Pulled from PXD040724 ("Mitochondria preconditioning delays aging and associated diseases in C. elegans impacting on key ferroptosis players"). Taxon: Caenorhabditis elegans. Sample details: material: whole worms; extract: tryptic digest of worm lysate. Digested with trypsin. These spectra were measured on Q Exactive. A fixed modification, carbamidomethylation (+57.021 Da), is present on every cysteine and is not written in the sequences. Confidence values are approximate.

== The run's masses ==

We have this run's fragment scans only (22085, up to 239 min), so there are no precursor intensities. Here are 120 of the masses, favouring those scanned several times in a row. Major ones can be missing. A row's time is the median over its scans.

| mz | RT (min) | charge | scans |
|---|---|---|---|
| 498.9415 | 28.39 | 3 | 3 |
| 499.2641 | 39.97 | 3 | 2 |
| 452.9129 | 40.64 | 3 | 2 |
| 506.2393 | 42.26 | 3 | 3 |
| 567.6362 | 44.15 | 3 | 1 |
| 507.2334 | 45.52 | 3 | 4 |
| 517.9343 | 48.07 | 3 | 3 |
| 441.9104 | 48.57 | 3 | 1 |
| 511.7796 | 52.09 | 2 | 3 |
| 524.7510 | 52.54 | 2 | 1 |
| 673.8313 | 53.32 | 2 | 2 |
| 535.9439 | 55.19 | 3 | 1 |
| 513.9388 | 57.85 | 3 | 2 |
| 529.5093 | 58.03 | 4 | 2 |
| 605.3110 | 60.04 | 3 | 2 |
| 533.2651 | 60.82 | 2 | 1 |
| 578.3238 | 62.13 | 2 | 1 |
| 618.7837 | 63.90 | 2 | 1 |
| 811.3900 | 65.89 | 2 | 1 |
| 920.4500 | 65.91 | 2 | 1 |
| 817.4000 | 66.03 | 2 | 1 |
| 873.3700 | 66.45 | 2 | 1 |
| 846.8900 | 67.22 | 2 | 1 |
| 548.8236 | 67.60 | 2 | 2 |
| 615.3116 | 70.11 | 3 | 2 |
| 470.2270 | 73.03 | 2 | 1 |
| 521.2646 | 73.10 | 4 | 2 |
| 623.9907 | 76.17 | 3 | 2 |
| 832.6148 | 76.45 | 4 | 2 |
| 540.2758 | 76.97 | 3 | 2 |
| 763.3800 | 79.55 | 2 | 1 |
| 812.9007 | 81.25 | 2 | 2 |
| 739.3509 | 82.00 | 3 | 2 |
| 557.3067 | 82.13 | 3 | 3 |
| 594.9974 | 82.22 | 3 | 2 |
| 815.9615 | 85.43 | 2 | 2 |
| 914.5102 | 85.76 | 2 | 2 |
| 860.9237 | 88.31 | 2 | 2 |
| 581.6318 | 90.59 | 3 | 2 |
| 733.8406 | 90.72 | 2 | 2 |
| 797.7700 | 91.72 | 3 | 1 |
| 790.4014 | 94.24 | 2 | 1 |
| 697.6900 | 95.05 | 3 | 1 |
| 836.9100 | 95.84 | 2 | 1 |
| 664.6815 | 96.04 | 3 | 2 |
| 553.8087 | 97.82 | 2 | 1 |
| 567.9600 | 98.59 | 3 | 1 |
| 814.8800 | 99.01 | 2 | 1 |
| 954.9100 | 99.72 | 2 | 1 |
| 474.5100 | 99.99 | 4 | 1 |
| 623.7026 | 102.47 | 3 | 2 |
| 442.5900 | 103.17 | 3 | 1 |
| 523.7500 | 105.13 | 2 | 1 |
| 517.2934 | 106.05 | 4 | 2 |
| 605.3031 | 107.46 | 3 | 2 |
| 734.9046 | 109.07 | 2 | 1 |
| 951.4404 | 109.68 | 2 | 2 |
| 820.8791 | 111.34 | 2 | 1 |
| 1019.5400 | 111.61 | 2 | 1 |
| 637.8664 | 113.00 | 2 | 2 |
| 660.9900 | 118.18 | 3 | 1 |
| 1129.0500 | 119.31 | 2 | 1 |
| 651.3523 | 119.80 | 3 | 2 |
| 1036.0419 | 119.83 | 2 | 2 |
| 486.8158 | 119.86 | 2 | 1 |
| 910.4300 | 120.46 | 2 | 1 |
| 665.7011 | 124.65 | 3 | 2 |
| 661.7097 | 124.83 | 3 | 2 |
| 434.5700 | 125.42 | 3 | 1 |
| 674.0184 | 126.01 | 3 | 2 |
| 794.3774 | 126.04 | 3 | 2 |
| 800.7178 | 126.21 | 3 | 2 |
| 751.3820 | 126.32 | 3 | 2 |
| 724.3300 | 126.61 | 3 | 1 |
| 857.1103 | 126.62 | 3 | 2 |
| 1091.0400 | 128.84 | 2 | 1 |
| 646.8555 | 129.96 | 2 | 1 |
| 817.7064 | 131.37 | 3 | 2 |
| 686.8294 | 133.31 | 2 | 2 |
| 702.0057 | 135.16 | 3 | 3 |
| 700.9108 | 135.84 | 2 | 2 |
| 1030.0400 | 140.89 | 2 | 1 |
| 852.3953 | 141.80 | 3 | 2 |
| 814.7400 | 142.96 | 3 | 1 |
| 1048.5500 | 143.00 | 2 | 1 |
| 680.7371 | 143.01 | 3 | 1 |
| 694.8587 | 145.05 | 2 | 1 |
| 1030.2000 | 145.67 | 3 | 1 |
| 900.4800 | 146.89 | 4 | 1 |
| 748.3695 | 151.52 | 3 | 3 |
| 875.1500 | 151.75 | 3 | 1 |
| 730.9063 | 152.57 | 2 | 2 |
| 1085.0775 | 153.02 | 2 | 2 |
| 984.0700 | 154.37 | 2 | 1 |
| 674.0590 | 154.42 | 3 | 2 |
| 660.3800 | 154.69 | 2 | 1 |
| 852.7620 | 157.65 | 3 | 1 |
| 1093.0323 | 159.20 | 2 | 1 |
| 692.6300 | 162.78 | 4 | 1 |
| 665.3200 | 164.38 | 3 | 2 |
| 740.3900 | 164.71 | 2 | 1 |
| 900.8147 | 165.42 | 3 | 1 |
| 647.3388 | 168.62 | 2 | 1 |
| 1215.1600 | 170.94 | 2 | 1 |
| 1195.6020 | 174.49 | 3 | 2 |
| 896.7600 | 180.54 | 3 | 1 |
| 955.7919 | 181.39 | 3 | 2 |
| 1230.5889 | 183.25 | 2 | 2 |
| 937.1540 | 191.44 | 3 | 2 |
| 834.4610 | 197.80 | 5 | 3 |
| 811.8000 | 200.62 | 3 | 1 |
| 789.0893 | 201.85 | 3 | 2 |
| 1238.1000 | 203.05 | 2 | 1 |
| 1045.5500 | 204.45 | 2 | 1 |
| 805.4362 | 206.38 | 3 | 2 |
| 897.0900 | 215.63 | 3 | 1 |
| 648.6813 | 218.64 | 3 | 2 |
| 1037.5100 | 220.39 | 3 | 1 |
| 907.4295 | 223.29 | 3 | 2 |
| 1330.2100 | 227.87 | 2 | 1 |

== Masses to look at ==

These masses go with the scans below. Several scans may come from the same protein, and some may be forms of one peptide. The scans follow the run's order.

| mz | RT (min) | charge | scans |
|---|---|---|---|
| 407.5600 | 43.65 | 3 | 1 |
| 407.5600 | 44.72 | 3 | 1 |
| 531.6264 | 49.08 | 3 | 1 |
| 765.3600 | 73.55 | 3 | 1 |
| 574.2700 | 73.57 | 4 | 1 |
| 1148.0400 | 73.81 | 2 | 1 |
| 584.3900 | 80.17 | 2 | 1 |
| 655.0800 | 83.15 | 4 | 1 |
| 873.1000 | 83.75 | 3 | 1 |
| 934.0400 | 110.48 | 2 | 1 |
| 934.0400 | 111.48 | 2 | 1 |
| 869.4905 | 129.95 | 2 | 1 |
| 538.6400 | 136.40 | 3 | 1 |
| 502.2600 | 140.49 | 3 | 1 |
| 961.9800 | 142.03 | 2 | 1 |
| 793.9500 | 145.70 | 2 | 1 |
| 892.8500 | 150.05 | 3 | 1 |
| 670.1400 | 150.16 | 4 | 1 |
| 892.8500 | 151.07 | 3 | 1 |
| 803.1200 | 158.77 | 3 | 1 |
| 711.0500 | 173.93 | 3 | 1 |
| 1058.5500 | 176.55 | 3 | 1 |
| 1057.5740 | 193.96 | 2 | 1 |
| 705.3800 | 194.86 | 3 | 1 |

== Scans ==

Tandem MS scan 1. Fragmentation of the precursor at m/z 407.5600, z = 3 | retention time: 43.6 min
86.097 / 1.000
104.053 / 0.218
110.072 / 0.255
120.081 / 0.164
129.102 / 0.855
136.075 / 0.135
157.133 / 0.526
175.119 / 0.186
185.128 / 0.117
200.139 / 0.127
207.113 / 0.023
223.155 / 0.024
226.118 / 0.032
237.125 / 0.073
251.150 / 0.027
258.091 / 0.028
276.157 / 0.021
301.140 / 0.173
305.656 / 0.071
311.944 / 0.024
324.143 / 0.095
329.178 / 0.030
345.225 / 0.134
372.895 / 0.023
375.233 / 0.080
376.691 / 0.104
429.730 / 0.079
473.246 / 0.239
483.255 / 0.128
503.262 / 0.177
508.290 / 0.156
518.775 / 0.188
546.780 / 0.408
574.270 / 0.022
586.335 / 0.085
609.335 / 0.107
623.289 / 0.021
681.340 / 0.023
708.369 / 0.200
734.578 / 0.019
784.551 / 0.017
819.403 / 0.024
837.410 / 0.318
Rank 1: AIAKEGFESIR (prob. 0.99)
Ion assignments:
L/I immonium	86.097
F immonium	120.081
a2	157.133
y1	175.119
b2	185.128
AK internal	200.139
y3	375.233
y8++	483.255
y9++	518.775
y6	708.369
y7-H2O	819.403
y7	837.410

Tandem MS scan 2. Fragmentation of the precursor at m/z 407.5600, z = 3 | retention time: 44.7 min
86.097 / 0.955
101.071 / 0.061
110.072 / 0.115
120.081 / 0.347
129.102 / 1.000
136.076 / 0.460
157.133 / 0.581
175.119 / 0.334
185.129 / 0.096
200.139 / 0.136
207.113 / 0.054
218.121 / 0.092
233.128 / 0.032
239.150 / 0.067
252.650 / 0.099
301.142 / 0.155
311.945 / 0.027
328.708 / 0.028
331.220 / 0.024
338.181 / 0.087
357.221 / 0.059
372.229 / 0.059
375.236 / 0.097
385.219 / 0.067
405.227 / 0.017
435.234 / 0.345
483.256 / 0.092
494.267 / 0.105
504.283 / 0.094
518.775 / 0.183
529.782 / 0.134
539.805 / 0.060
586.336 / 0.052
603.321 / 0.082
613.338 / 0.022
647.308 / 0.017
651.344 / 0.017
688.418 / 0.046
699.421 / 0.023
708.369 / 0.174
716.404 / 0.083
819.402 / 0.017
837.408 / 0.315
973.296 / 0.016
The same precursor as scan 1. Recurring here: that scan's b2, y1, y3, y6, y7, y8++ and y9++.
Rank 1: AIAKEGFESIR (prob. 0.99)
Ion assignments:
L/I immonium	86.097
F immonium	120.081
a2	157.133
y1	175.119
b2	185.129
AK internal	200.139
y3-H2O	357.221
y3	375.236
y8++	483.256
y4	504.283
y9++	518.775
y5	651.344
y6	708.369
y7-H2O	819.402
y7	837.408

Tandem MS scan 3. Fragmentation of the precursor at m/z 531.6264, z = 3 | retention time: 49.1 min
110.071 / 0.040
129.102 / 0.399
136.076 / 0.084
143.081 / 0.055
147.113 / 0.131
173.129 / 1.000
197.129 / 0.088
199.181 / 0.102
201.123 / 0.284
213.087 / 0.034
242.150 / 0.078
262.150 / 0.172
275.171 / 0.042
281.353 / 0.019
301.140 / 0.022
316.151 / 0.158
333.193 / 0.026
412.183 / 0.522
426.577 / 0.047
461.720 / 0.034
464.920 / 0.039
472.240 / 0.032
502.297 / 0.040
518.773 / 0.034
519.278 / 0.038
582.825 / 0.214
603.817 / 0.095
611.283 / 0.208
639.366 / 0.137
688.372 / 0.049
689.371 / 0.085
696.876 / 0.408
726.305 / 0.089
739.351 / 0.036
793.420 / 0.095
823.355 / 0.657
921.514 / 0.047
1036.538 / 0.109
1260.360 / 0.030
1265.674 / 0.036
Rank 1: SIDLKDKYQNLGAK (prob. 0.99)
Ion assignments:
y1-H2O	129.102
Y immonium	136.076
y1	147.113
a2	173.129
b2	201.123
LGA internal	242.150
y3	275.171
b3	316.151
y11+++	426.577
y12+++	464.920
DLKD internal	472.240
y5	502.297
y9++	518.773
y9++ M+1	519.278
y10++	582.825
y11++	639.366
b12++	688.372
y12++	696.876
y7	793.420
y8	921.514
y9	1036.538

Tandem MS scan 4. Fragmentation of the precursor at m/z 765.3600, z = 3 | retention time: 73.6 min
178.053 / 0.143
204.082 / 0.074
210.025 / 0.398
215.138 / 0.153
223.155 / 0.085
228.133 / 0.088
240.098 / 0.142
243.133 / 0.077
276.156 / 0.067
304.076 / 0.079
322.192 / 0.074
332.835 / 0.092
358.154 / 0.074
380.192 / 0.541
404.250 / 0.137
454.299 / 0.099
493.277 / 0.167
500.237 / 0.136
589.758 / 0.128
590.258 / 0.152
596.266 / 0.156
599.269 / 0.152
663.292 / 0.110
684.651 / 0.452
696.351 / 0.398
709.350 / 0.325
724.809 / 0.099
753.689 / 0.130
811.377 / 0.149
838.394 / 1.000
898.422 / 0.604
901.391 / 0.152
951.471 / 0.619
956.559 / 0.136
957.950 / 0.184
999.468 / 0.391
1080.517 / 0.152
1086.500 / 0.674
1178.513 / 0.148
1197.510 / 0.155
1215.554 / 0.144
Rank 1: IEHITDEIEQSTSDYEKEK (prob. 0.99)
Ion assignments:
a2	215.138
b2	243.133
y2	276.156
b3	380.192
y3	404.250
b4	493.277
y8++	500.237
y10-NH3++	599.269
y11-H2O++	663.292
y17+++	684.651
y5	696.351
b6	709.350
y6	811.377
b7	838.394
y7	898.422
y15++	901.391
b8	951.471
y16++	957.950
y8	999.468
b9	1080.517
y9	1086.500
y10-NH3	1197.510

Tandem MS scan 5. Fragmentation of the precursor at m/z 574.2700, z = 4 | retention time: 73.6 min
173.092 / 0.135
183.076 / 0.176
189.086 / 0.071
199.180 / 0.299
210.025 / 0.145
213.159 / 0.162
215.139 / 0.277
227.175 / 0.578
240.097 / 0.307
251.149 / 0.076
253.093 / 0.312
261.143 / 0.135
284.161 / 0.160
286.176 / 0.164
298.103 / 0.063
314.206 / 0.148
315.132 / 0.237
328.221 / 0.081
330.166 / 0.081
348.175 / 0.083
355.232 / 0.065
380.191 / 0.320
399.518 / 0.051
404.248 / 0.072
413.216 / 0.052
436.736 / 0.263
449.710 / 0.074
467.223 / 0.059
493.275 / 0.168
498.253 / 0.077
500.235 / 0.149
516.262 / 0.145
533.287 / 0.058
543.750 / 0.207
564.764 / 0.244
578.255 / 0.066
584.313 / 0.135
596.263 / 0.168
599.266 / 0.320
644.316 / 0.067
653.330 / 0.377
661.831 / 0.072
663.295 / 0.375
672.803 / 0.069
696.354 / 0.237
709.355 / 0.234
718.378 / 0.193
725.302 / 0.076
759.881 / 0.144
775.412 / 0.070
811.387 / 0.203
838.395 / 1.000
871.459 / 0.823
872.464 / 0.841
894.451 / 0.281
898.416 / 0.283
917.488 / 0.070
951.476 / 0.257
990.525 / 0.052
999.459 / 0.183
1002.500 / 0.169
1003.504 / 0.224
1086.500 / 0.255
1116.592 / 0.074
The same neutral mass as scan 4, at another charge and at about the same time. The peaks in common include that scan's b8, y3, y5, y6, y7, y8, y8++ and y9.
Rank 1: IEHITDEIEQSTSDYEKEK (prob. 0.99)
Ion assignments:
a2	215.139
ITD internal	330.166
b3	380.191
y3	404.248
y7++	449.710
HITD internal	467.223
b4	493.275
y8++	500.235
y4-NH3	516.262
y4	533.287
y9++	543.750
y10-NH3++	599.266
y11-H2O++	663.295
y5	696.354
b6	709.355
y6	811.387
b7	838.395
y7	898.416
b8	951.476
y8	999.459
y9	1086.500

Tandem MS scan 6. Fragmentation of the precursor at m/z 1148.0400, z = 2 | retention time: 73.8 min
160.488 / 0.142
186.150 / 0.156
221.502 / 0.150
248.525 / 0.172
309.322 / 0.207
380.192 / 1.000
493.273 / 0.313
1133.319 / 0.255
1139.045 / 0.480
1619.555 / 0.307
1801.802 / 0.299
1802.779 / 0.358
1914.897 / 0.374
Rank 1: IEHITDEIEQSTSDYEKEK at M+1 (prob. 0.60); else anything else (prob. 0.40)
Ion assignments:
b3	380.192
b4	493.273
precursor-NH3++	1139.045
y15	1801.802
y16	1914.897

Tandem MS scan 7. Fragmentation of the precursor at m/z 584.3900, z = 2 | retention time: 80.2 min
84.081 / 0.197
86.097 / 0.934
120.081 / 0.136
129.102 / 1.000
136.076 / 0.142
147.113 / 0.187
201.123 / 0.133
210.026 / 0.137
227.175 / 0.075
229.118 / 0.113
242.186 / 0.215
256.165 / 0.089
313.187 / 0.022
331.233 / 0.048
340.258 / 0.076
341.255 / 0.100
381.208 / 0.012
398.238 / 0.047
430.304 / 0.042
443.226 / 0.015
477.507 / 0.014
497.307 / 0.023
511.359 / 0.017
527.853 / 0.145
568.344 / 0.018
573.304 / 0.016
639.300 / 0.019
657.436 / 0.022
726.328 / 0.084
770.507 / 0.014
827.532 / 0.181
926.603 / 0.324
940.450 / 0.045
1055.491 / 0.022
Rank 1: LKVGLQVVAIK (prob. 0.90)
Ion assignments:
K-NH3 immonium	84.081
L/I immonium	86.097
y1-H2O	129.102
y1	147.113
b2	242.186
y3	331.233
b3	341.255
VGLQ internal	398.238
y4	430.304
b5	511.359
y10++	527.853
y6	657.436
y7	770.507
y8	827.532
y9	926.603

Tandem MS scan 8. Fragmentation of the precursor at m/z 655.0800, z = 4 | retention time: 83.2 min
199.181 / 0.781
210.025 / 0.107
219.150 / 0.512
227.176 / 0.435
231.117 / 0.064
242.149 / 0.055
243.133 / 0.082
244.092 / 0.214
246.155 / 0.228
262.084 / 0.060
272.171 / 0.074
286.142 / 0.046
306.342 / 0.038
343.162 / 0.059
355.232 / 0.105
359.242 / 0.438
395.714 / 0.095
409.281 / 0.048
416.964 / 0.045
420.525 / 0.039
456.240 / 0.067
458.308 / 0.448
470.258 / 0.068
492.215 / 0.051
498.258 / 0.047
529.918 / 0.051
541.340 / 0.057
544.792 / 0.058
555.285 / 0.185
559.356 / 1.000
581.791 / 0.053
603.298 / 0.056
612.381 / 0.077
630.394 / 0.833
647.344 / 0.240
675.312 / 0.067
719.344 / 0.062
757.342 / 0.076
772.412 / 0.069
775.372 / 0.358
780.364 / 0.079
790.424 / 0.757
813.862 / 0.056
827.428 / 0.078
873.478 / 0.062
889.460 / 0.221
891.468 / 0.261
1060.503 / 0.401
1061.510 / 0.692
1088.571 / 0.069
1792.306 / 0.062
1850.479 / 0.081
Rank 1: LIQDVANKANEEAGDGTTCATVLAR (prob. 0.90)
Ion assignments:
a2	199.181
b2	227.176
IQ internal	242.149
QD internal	244.092
y2	246.155
TC internal	262.084
QDV internal	343.162
b3	355.232
y3	359.242
y7++	395.714
y4	458.308
b4	470.258
y5-H2O	541.340
y5	559.356
y6-H2O	612.381
y6	630.394
y7-H2O	772.412
y7	790.424
y8	891.468

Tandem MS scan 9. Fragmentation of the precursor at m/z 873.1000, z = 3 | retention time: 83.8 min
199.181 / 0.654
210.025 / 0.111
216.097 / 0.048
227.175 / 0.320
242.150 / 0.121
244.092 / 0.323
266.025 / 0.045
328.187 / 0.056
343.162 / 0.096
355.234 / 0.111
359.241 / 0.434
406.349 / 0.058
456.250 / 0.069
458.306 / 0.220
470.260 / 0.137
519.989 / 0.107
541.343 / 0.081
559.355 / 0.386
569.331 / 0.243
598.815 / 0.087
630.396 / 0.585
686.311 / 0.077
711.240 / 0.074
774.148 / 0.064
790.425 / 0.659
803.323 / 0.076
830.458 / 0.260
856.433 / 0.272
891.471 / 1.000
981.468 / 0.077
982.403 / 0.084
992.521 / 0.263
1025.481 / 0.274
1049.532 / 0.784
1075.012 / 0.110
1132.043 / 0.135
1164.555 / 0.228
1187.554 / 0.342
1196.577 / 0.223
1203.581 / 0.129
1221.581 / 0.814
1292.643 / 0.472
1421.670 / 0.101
The same neutral mass as scan 8, in a different charge state. Recurring here: scan 8's b3, b4, y3, y4, y5, y6, y7 and y8.
Rank 1: LIQDVANKANEEAGDGTTCATVLAR (prob. 0.99)
Ion assignments:
a2	199.181
QD-CO internal	216.097
b2	227.175
IQ internal	242.150
QD internal	244.092
QDV internal	343.162
b3	355.234
y3	359.241
y4	458.306
b4	470.260
y5-H2O	541.343
y5	559.355
b5	569.331
b11++	598.815
y6	630.396
y7	790.425
y8	891.471
y9	992.521
y10	1049.532
y22++	1132.043
y11	1164.555
y23-NH3++	1187.554
y12-H2O	1203.581
y12	1221.581
y13	1292.643
y14	1421.670

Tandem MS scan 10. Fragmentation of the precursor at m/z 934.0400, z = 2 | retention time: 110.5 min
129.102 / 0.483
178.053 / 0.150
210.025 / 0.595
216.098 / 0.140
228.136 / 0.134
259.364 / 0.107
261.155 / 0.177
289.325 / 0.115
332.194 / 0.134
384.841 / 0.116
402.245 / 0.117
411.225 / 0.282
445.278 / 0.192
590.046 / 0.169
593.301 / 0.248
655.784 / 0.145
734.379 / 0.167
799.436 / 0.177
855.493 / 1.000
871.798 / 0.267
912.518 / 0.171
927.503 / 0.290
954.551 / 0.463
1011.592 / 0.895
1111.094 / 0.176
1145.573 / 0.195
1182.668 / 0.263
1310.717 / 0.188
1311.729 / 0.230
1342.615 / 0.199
Rank 1: KISQVQDIVPALELANK at M+1 (prob. 0.99)
Ion assignments:
y1-H2O	129.102
SQ internal	216.098
QV internal	228.136
y2	261.155
y3	332.194
PALE internal	411.225
y4	445.278
b7	799.436
y8	855.493
b8	912.518
y9	954.551
b9	1011.592
y11	1182.668
y12	1310.717
y12 M+1	1311.729

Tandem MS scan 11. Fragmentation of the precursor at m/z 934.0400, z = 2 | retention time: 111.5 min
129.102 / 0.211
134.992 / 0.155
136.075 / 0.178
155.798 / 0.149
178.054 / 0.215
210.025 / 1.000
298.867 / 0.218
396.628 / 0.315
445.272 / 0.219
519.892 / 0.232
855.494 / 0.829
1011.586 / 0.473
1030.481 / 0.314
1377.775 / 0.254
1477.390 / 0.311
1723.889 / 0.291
Rank 1: KISQVQDIVPALELANK at M+1 (prob. 0.60); else anything else (prob. 0.40)
Ion assignments:
y1-H2O	129.102
y4	445.272
y8	855.494
b9	1011.586

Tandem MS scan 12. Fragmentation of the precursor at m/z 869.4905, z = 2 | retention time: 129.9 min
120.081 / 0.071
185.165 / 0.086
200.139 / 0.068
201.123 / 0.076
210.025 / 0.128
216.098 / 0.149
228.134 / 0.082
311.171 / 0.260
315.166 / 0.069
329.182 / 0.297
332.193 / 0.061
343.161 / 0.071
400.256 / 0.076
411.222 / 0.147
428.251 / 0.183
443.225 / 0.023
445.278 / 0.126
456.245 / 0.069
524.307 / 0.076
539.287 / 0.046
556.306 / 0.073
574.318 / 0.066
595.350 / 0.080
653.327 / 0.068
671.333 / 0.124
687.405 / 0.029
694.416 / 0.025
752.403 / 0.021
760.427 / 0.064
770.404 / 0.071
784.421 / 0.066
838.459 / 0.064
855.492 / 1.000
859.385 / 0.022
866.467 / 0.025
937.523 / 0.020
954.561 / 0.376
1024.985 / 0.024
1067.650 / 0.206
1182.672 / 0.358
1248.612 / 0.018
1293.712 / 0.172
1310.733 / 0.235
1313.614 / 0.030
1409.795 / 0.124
Rank 1: ISQVQDIVPALELANK (prob. 0.99)
Ion assignments:
QV-CO internal	200.139
b2	201.123
SQ internal	216.098
QV internal	228.134
b3-H2O	311.171
y3-NH3	315.166
b3	329.182
y3	332.193
VQD internal	343.161
a4	400.256
b4-NH3	411.222
b4	428.251
SQVQ internal	443.225
y4	445.278
VQDI internal	456.245
PALEL internal	524.307
b5-NH3	539.287
b5	556.306
y5	574.318
b6-H2O	653.327
b6	671.333
y6	687.405
y14-H2O++	760.427
b7	784.421
y8-NH3	838.459
y8	855.492
b8-NH3	866.467
y9-NH3	937.523
y9	954.561
y10	1067.650
y11	1182.672
b12	1293.712
y12	1310.733
y13	1409.795

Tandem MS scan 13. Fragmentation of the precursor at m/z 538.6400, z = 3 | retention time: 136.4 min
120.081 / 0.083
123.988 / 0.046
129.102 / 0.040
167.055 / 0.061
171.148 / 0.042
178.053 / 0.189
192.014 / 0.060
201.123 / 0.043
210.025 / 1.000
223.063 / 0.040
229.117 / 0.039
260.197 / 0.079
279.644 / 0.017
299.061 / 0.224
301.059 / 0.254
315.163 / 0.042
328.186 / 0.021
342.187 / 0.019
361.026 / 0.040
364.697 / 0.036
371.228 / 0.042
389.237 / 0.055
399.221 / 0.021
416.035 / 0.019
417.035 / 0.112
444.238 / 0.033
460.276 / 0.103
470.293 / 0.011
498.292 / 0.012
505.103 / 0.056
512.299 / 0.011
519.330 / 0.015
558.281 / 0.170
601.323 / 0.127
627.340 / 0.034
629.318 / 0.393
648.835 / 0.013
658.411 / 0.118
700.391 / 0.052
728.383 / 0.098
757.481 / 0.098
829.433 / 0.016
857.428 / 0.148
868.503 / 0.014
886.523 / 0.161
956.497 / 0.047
Rank 1: RGVMNAVEVVVAELK (prob. 0.99)
Ion assignments:
y1-H2O	129.102
y2	260.197
b5++	279.644
b6++	315.163
VEV internal	328.186
b7++	364.697
y3-H2O	371.228
y3	389.237
AVEV internal	399.221
b4	444.238
y4	460.276
b5	558.281
a6	601.323
b6	629.318
y6	658.411
a7	700.391
b7	728.383
y7	757.481
a8	829.433
b8	857.428
y8	886.523
b9	956.497

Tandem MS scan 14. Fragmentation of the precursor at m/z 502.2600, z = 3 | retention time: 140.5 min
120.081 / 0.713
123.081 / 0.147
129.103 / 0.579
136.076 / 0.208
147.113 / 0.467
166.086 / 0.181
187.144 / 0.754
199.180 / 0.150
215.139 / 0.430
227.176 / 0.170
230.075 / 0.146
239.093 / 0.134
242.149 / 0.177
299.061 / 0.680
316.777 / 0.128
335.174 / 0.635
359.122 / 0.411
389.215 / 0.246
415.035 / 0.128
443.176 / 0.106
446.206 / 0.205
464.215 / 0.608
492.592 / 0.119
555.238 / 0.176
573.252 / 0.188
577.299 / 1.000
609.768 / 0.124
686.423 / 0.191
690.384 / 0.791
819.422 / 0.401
Rank 1: TLNDELELIEGMK (prob. 0.99)
Ion assignments:
y1-H2O	129.103
y1	147.113
a2	187.144
LI-CO internal	199.180
b2	215.139
LI internal	227.176
ND internal	230.075
y3	335.174
NDE internal	359.122
y4-H2O	446.206
y4	464.215
b5-H2O	555.238
b5	573.252
y5	577.299
y6	690.384
y7	819.422

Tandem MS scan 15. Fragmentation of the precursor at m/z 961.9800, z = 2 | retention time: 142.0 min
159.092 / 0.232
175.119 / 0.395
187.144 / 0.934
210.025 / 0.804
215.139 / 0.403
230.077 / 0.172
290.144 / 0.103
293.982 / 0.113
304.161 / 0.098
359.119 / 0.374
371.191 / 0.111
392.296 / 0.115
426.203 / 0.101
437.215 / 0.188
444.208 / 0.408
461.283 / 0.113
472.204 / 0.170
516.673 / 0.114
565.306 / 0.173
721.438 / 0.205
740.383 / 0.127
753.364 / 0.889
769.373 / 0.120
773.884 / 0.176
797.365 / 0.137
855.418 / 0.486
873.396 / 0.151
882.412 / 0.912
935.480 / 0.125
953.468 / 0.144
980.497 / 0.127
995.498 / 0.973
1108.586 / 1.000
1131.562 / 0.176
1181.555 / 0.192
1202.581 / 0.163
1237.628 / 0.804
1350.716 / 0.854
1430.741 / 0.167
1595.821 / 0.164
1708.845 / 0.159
Compared with scan 14, this peptide measures about 418.19 Da heavier. Shared peaks include scan 14's b2. Moved by the same mass: that scan's y1 to 565.306 (y4 here), y3 to 753.364 (y6 here), y4 to 882.412 (y7 here), y5 to 995.498 (y8 here), y6 to 1108.586 (y9 here).
Rank 1: TLNDELELIEGMKFDR (prob. 0.99)
Ion assignments:
y1	175.119
a2	187.144
b2	215.139
ND internal	230.077
y2	290.144
NDE internal	359.119
b4-H2O	426.203
y3	437.215
b4	444.208
LNDE internal	472.204
y4	565.306
y12++	740.383
y6	753.364
b7-H2O	797.365
y7	882.412
precursor-NH3++	953.468
y8	995.498
y9	1108.586
y10	1237.628
y11	1350.716
y14	1708.845

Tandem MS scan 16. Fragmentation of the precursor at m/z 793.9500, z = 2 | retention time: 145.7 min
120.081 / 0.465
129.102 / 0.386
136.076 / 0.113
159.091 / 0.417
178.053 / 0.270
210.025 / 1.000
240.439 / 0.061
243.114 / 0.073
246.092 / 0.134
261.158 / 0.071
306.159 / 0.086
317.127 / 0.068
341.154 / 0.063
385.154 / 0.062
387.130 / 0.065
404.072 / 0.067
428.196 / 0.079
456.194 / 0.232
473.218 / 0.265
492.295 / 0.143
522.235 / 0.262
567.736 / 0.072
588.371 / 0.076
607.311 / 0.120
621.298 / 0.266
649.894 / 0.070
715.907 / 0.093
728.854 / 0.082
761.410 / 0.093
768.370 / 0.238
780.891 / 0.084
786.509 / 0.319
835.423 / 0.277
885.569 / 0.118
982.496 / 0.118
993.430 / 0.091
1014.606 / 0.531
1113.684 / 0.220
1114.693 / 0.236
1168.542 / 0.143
Rank 1: GVMNAVEVVVAELKK at M+1 (prob. 0.90)
Ion assignments:
a2	129.102
MNA internal	317.127
b4-NH3	385.154
b5-NH3	456.194
b5	473.218
y5	588.371
y12++	649.894
y7	786.509
y8	885.569
y9	1014.606
y10	1113.684
y10 M+1	1114.693

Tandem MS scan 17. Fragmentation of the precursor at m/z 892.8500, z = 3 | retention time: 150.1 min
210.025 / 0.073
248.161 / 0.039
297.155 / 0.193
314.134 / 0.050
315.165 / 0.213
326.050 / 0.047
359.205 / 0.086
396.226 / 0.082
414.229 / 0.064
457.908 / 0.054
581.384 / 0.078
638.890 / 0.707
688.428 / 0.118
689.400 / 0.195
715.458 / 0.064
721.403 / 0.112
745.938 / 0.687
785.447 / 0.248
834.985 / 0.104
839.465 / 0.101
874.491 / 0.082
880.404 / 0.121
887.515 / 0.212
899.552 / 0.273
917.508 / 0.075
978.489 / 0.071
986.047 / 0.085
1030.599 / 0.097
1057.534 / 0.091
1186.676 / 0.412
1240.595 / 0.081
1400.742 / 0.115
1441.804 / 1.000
Rank 1: LRRPLVIIAEDVDGEALTTLVLNR (prob. 0.90)
Ion assignments:
b10++	581.384
b11++	638.890
b12++	688.428
y6	715.458
b13++	745.938
b16++	874.491
y11	1186.676

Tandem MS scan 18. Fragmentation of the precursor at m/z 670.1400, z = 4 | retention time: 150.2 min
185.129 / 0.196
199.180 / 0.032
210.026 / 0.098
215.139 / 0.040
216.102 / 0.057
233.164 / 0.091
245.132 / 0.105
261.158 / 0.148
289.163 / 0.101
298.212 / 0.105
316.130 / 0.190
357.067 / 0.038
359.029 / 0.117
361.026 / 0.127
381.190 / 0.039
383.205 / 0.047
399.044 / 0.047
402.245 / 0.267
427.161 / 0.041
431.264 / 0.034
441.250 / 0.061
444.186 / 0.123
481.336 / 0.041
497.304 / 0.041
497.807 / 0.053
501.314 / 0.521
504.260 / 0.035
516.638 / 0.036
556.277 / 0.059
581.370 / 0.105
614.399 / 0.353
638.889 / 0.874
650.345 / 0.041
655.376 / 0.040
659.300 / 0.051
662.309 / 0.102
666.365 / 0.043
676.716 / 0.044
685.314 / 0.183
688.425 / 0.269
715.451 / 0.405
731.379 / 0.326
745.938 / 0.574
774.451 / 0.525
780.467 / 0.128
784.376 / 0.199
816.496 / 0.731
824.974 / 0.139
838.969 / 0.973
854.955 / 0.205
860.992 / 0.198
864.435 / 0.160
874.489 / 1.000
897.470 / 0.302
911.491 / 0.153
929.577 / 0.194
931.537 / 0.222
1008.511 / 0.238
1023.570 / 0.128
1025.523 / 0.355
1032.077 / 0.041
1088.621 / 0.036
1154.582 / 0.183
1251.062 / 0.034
Rank 1: LRRPLVIIAEDVDGEALTTLVLNR at M+1 (prob. 0.99)
Ion assignments:
IA internal	185.129
LT internal	215.139
y2	289.163
IIA internal	298.212
y3	402.245
b8++	481.336
y4	501.314
b14+++	516.638
y5	614.399
b11++	638.889
b12++	688.425
y6	715.451
b13++	745.938
b14++	774.451
y7	816.496
b15++	838.969
b16++	874.489
y8	929.577
b19-NH3++	1023.570
b19++	1032.077
b20++	1088.621

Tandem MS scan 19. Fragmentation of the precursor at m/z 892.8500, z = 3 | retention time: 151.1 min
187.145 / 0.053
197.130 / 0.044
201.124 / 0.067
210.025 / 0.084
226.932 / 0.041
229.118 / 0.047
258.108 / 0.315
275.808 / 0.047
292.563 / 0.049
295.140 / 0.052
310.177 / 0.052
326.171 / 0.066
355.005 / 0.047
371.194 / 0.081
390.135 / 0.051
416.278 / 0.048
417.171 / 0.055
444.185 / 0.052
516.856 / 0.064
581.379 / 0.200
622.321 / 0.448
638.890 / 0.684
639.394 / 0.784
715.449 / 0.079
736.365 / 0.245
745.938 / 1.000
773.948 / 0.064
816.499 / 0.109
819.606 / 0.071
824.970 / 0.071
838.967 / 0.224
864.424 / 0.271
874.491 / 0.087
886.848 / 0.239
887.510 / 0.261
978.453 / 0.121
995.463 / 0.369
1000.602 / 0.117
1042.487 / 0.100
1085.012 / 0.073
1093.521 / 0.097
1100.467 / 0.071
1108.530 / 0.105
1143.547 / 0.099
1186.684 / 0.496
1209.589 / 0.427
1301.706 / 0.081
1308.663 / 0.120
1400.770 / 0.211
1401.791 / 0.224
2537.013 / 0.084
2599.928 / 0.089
Same precursor as scan 17. The peaks in common include that scan's b10++, b11++, b13++, b16++, y6 and y11.
Rank 1: LRRPLVIIAEDVDGEALTTLVLNR (prob. 0.90)
Ion assignments:
GEA internal	258.108
GEAL internal	371.194
b7-NH3++	416.278
b9++	516.856
b10++	581.379
b11++	638.890
b11++ M+1	639.394
y6	715.449
b13++	745.938
y7	816.499
b15++	838.967
b16++	874.491
precursor-H2O+++	886.848
y9	1000.602
y11	1186.684
y12	1301.706
y13	1400.770

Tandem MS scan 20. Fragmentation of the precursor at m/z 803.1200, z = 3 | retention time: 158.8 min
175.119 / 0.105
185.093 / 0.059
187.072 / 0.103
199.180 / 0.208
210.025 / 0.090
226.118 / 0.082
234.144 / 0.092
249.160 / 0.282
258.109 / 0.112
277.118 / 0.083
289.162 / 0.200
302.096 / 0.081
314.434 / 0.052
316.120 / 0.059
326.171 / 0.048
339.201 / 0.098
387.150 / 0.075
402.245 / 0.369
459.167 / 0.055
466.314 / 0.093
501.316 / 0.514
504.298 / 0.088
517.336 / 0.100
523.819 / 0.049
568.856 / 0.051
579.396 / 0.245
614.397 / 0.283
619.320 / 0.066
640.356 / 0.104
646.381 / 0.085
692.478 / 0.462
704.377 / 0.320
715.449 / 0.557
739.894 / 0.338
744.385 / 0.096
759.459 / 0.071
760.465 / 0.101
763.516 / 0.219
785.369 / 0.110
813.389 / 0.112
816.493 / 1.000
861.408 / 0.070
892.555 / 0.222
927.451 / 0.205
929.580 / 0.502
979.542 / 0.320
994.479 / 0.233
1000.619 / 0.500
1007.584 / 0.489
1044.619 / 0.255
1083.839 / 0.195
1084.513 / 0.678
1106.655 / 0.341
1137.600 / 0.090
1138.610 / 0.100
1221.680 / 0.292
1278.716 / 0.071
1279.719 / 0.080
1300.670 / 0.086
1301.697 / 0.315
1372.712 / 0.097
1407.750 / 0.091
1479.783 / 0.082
Compared with scan 17, this peptide measures about 269.19 Da lighter. Recurring here: that scan's y6. Shifted by that mass, divided by the ion's charge: scan 17's b11++ to 504.298 (b9++ here), b16++ to 739.894 (b14++ here).
Rank 1: RPLVIIAEDVDGEALTTLVLNR (prob. 0.99)
Ion assignments:
y1	175.119
GE internal	187.072
GEA internal	258.109
y2	289.162
DGE internal	302.096
DVDG internal	387.150
y3	402.245
b4	466.314
y4	501.316
b9++	504.298
b5	579.396
y5	614.397
b6	692.478
b13++	704.377
y6	715.449
b14++	739.894
b7	763.516
y7	816.493
b8	892.555
y8	929.580
y9	1000.619
b9	1007.584
b10	1106.655
b11	1221.680
b12	1278.716
b12 M+1	1279.719
y12	1301.697
b13	1407.750

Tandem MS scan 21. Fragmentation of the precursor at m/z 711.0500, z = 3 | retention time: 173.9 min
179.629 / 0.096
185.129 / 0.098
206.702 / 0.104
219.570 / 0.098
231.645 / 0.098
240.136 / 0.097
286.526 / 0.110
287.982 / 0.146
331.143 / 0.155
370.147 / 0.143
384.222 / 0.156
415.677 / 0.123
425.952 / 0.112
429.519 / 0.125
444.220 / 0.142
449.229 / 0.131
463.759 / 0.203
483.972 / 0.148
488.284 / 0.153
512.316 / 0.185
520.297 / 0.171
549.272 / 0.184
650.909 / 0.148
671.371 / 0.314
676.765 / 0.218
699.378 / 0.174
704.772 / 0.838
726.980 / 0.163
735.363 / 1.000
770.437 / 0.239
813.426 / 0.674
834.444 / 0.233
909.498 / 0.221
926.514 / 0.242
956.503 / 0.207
Rank 1: QAMLVGVNLLADAVSVTM(+15.99)GPK at M+1 (prob. 0.90)
Ion assignments:
b3	331.143
y4-CH4SO	384.222
b4	444.220
y5	549.272
y7-CH4SO	671.371
b7	699.378
y7	735.363
y8-CH4SO	770.437
b8	813.426
y8	834.444
b9-NH3	909.498
b9	926.514
y10-CH4SO	956.503

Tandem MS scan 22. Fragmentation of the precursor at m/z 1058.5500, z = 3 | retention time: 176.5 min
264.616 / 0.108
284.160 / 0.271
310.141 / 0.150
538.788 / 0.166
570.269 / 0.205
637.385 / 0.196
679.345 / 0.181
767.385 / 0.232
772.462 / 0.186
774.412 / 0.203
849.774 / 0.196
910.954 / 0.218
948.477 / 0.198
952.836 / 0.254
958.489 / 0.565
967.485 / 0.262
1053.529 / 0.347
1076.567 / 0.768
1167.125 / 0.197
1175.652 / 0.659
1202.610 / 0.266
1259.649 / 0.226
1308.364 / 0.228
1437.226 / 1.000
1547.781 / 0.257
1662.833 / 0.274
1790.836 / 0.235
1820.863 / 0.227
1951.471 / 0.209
Rank 1: VTTPEEIAQVATISAN(+0.98)GDTVVGNLISDAMKK (prob. 0.90)
Ion assignments:
b3-H2O	284.160
y10++	538.788
y6	679.345
y15++	774.412
y18++	910.954
y19-H2O++	958.489
y19++	967.485
y21++	1053.529
y10	1076.567
y23++	1167.125
y11	1175.652
y24++	1202.610
y15	1547.781
y16	1662.833
y18	1820.863

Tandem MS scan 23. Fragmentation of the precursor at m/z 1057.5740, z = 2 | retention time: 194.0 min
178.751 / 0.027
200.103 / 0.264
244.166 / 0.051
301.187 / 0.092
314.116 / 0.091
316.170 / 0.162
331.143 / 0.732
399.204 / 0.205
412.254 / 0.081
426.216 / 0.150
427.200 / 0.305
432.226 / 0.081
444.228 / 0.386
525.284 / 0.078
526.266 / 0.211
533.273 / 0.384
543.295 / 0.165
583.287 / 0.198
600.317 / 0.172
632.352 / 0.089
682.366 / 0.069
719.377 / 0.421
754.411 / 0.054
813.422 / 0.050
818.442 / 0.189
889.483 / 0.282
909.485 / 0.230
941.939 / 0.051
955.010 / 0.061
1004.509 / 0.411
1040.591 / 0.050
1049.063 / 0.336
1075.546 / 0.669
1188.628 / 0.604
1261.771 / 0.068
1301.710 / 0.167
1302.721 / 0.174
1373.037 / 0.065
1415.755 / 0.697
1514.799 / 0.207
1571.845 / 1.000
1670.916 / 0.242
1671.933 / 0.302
Rank 1: QAMLVGVNLLADAVSVTMGPK (prob. 0.99)
Ion assignments:
b2	200.103
y2	244.166
y3	301.187
b3-NH3	314.116
AML internal	316.170
b3	331.143
NLLA internal	412.254
b4-H2O	426.216
b4-NH3	427.200
y4	432.226
b4	444.228
b5-H2O	525.284
b5-NH3	526.266
y5	533.273
b5	543.295
b6-NH3	583.287
b6	600.317
b7-NH3	682.366
y7	719.377
b8	813.422
y8	818.442
y9	889.483
b9-NH3	909.485
y10	1004.509
precursor-NH3++	1049.063
y11	1075.546
y12	1188.628
y13	1301.710
y13 M+1	1302.721
y14	1415.755
y16	1571.845
y17	1670.916
y17 M+1	1671.933

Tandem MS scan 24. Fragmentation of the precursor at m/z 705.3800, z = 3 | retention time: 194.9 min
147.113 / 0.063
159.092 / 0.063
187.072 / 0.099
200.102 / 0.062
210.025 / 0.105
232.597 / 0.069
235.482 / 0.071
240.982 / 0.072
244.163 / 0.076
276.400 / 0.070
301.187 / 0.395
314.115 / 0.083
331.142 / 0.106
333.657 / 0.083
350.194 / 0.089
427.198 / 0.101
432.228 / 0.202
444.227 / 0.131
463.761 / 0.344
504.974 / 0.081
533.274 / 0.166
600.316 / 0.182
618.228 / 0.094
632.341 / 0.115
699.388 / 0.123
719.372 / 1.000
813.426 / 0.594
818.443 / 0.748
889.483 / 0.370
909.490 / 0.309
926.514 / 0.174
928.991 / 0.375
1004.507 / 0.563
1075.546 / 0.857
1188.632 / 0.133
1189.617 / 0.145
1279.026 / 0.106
The same neutral mass as scan 23, at another charge. The peaks in common include that scan's y4, y5, y7, y8, y9, y10, y11 and y12.
Rank 1: QAMLVGVNLLADAVSVTMGPK (prob. 0.99)
Ion assignments:
y1	147.113
AD internal	187.072
b2	200.102
y2	244.163
y3	301.187
b3-NH3	314.115
b3	331.142
b4-NH3	427.198
y4	432.228
b4	444.227
y5	533.274
b6	600.316
y6	632.341
b7	699.388
y7	719.372
b8	813.426
y8	818.443
y9	889.483
b9-NH3	909.490
b9	926.514
y10	1004.507
y11	1075.546
y12	1188.632

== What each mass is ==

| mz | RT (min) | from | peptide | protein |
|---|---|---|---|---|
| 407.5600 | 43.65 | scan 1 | AIAKEGFESIR | hsp-60 |
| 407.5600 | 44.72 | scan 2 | AIAKEGFESIR | hsp-60 |
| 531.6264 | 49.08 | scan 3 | SIDLKDKYQNLGAK | hsp-60 |
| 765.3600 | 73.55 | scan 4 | IEHITDEIEQSTSDYEKEK | hsp-60 |
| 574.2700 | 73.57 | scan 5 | IEHITDEIEQSTSDYEKEK | hsp-60 |
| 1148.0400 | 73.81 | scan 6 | IEHITDEIEQSTSDYEKEK at M+1 (uncertain) | hsp-60, if the peptide is right |
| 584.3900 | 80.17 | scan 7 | LKVGLQVVAIK | hsp-60 |
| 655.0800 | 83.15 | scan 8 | LIQDVANKANEEAGDGTTCATVLAR | hsp-60 |
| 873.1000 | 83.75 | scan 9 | LIQDVANKANEEAGDGTTCATVLAR | hsp-60 |
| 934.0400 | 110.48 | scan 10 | KISQVQDIVPALELANK at M+1 | hsp-60 |
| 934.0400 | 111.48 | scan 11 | KISQVQDIVPALELANK at M+1 (uncertain) | hsp-60, if the peptide is right |
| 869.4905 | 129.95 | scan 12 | ISQVQDIVPALELANK | hsp-60 |
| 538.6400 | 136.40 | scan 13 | RGVMNAVEVVVAELK | hsp-60 |
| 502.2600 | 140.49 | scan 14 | TLNDELELIEGMK | hsp-60 |
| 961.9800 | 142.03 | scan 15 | TLNDELELIEGMKFDR | hsp-60 |
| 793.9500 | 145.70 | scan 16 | GVMNAVEVVVAELKK at M+1 | hsp-60 |
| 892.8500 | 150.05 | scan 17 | LRRPLVIIAEDVDGEALTTLVLNR | hsp-60 |
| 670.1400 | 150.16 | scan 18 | LRRPLVIIAEDVDGEALTTLVLNR at M+1 | hsp-60 |
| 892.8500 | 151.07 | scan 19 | LRRPLVIIAEDVDGEALTTLVLNR | hsp-60 |
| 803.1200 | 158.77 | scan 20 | RPLVIIAEDVDGEALTTLVLNR | hsp-60 |
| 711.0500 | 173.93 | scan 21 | QAMLVGVNLLADAVSVTM(+15.99)GPK at M+1 | hsp-60 |
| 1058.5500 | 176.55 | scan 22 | VTTPEEIAQVATISAN(+0.98)GDTVVGNLISDAMKK | hsp-60 |
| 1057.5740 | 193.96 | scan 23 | QAMLVGVNLLADAVSVTMGPK | hsp-60 |
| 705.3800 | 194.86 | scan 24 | QAMLVGVNLLADAVSVTMGPK | hsp-60 |

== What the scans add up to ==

- Scans 1, 2, 3, 4, 5, 7, 8, 9, 10, 12, 13, 14, 15, 16, 17, 18, 19, 20, 21, 22, 23 and 24: 15 peptides of Chaperonin homolog Hsp-60, mitochondrial (hsp-60, P50140). These scans cover residues 29-49, 74-123, 133-148, 153-183, 197-212, 241-292 and 362-380 of its 568 residues. Scans 6 and 11 may belong here too.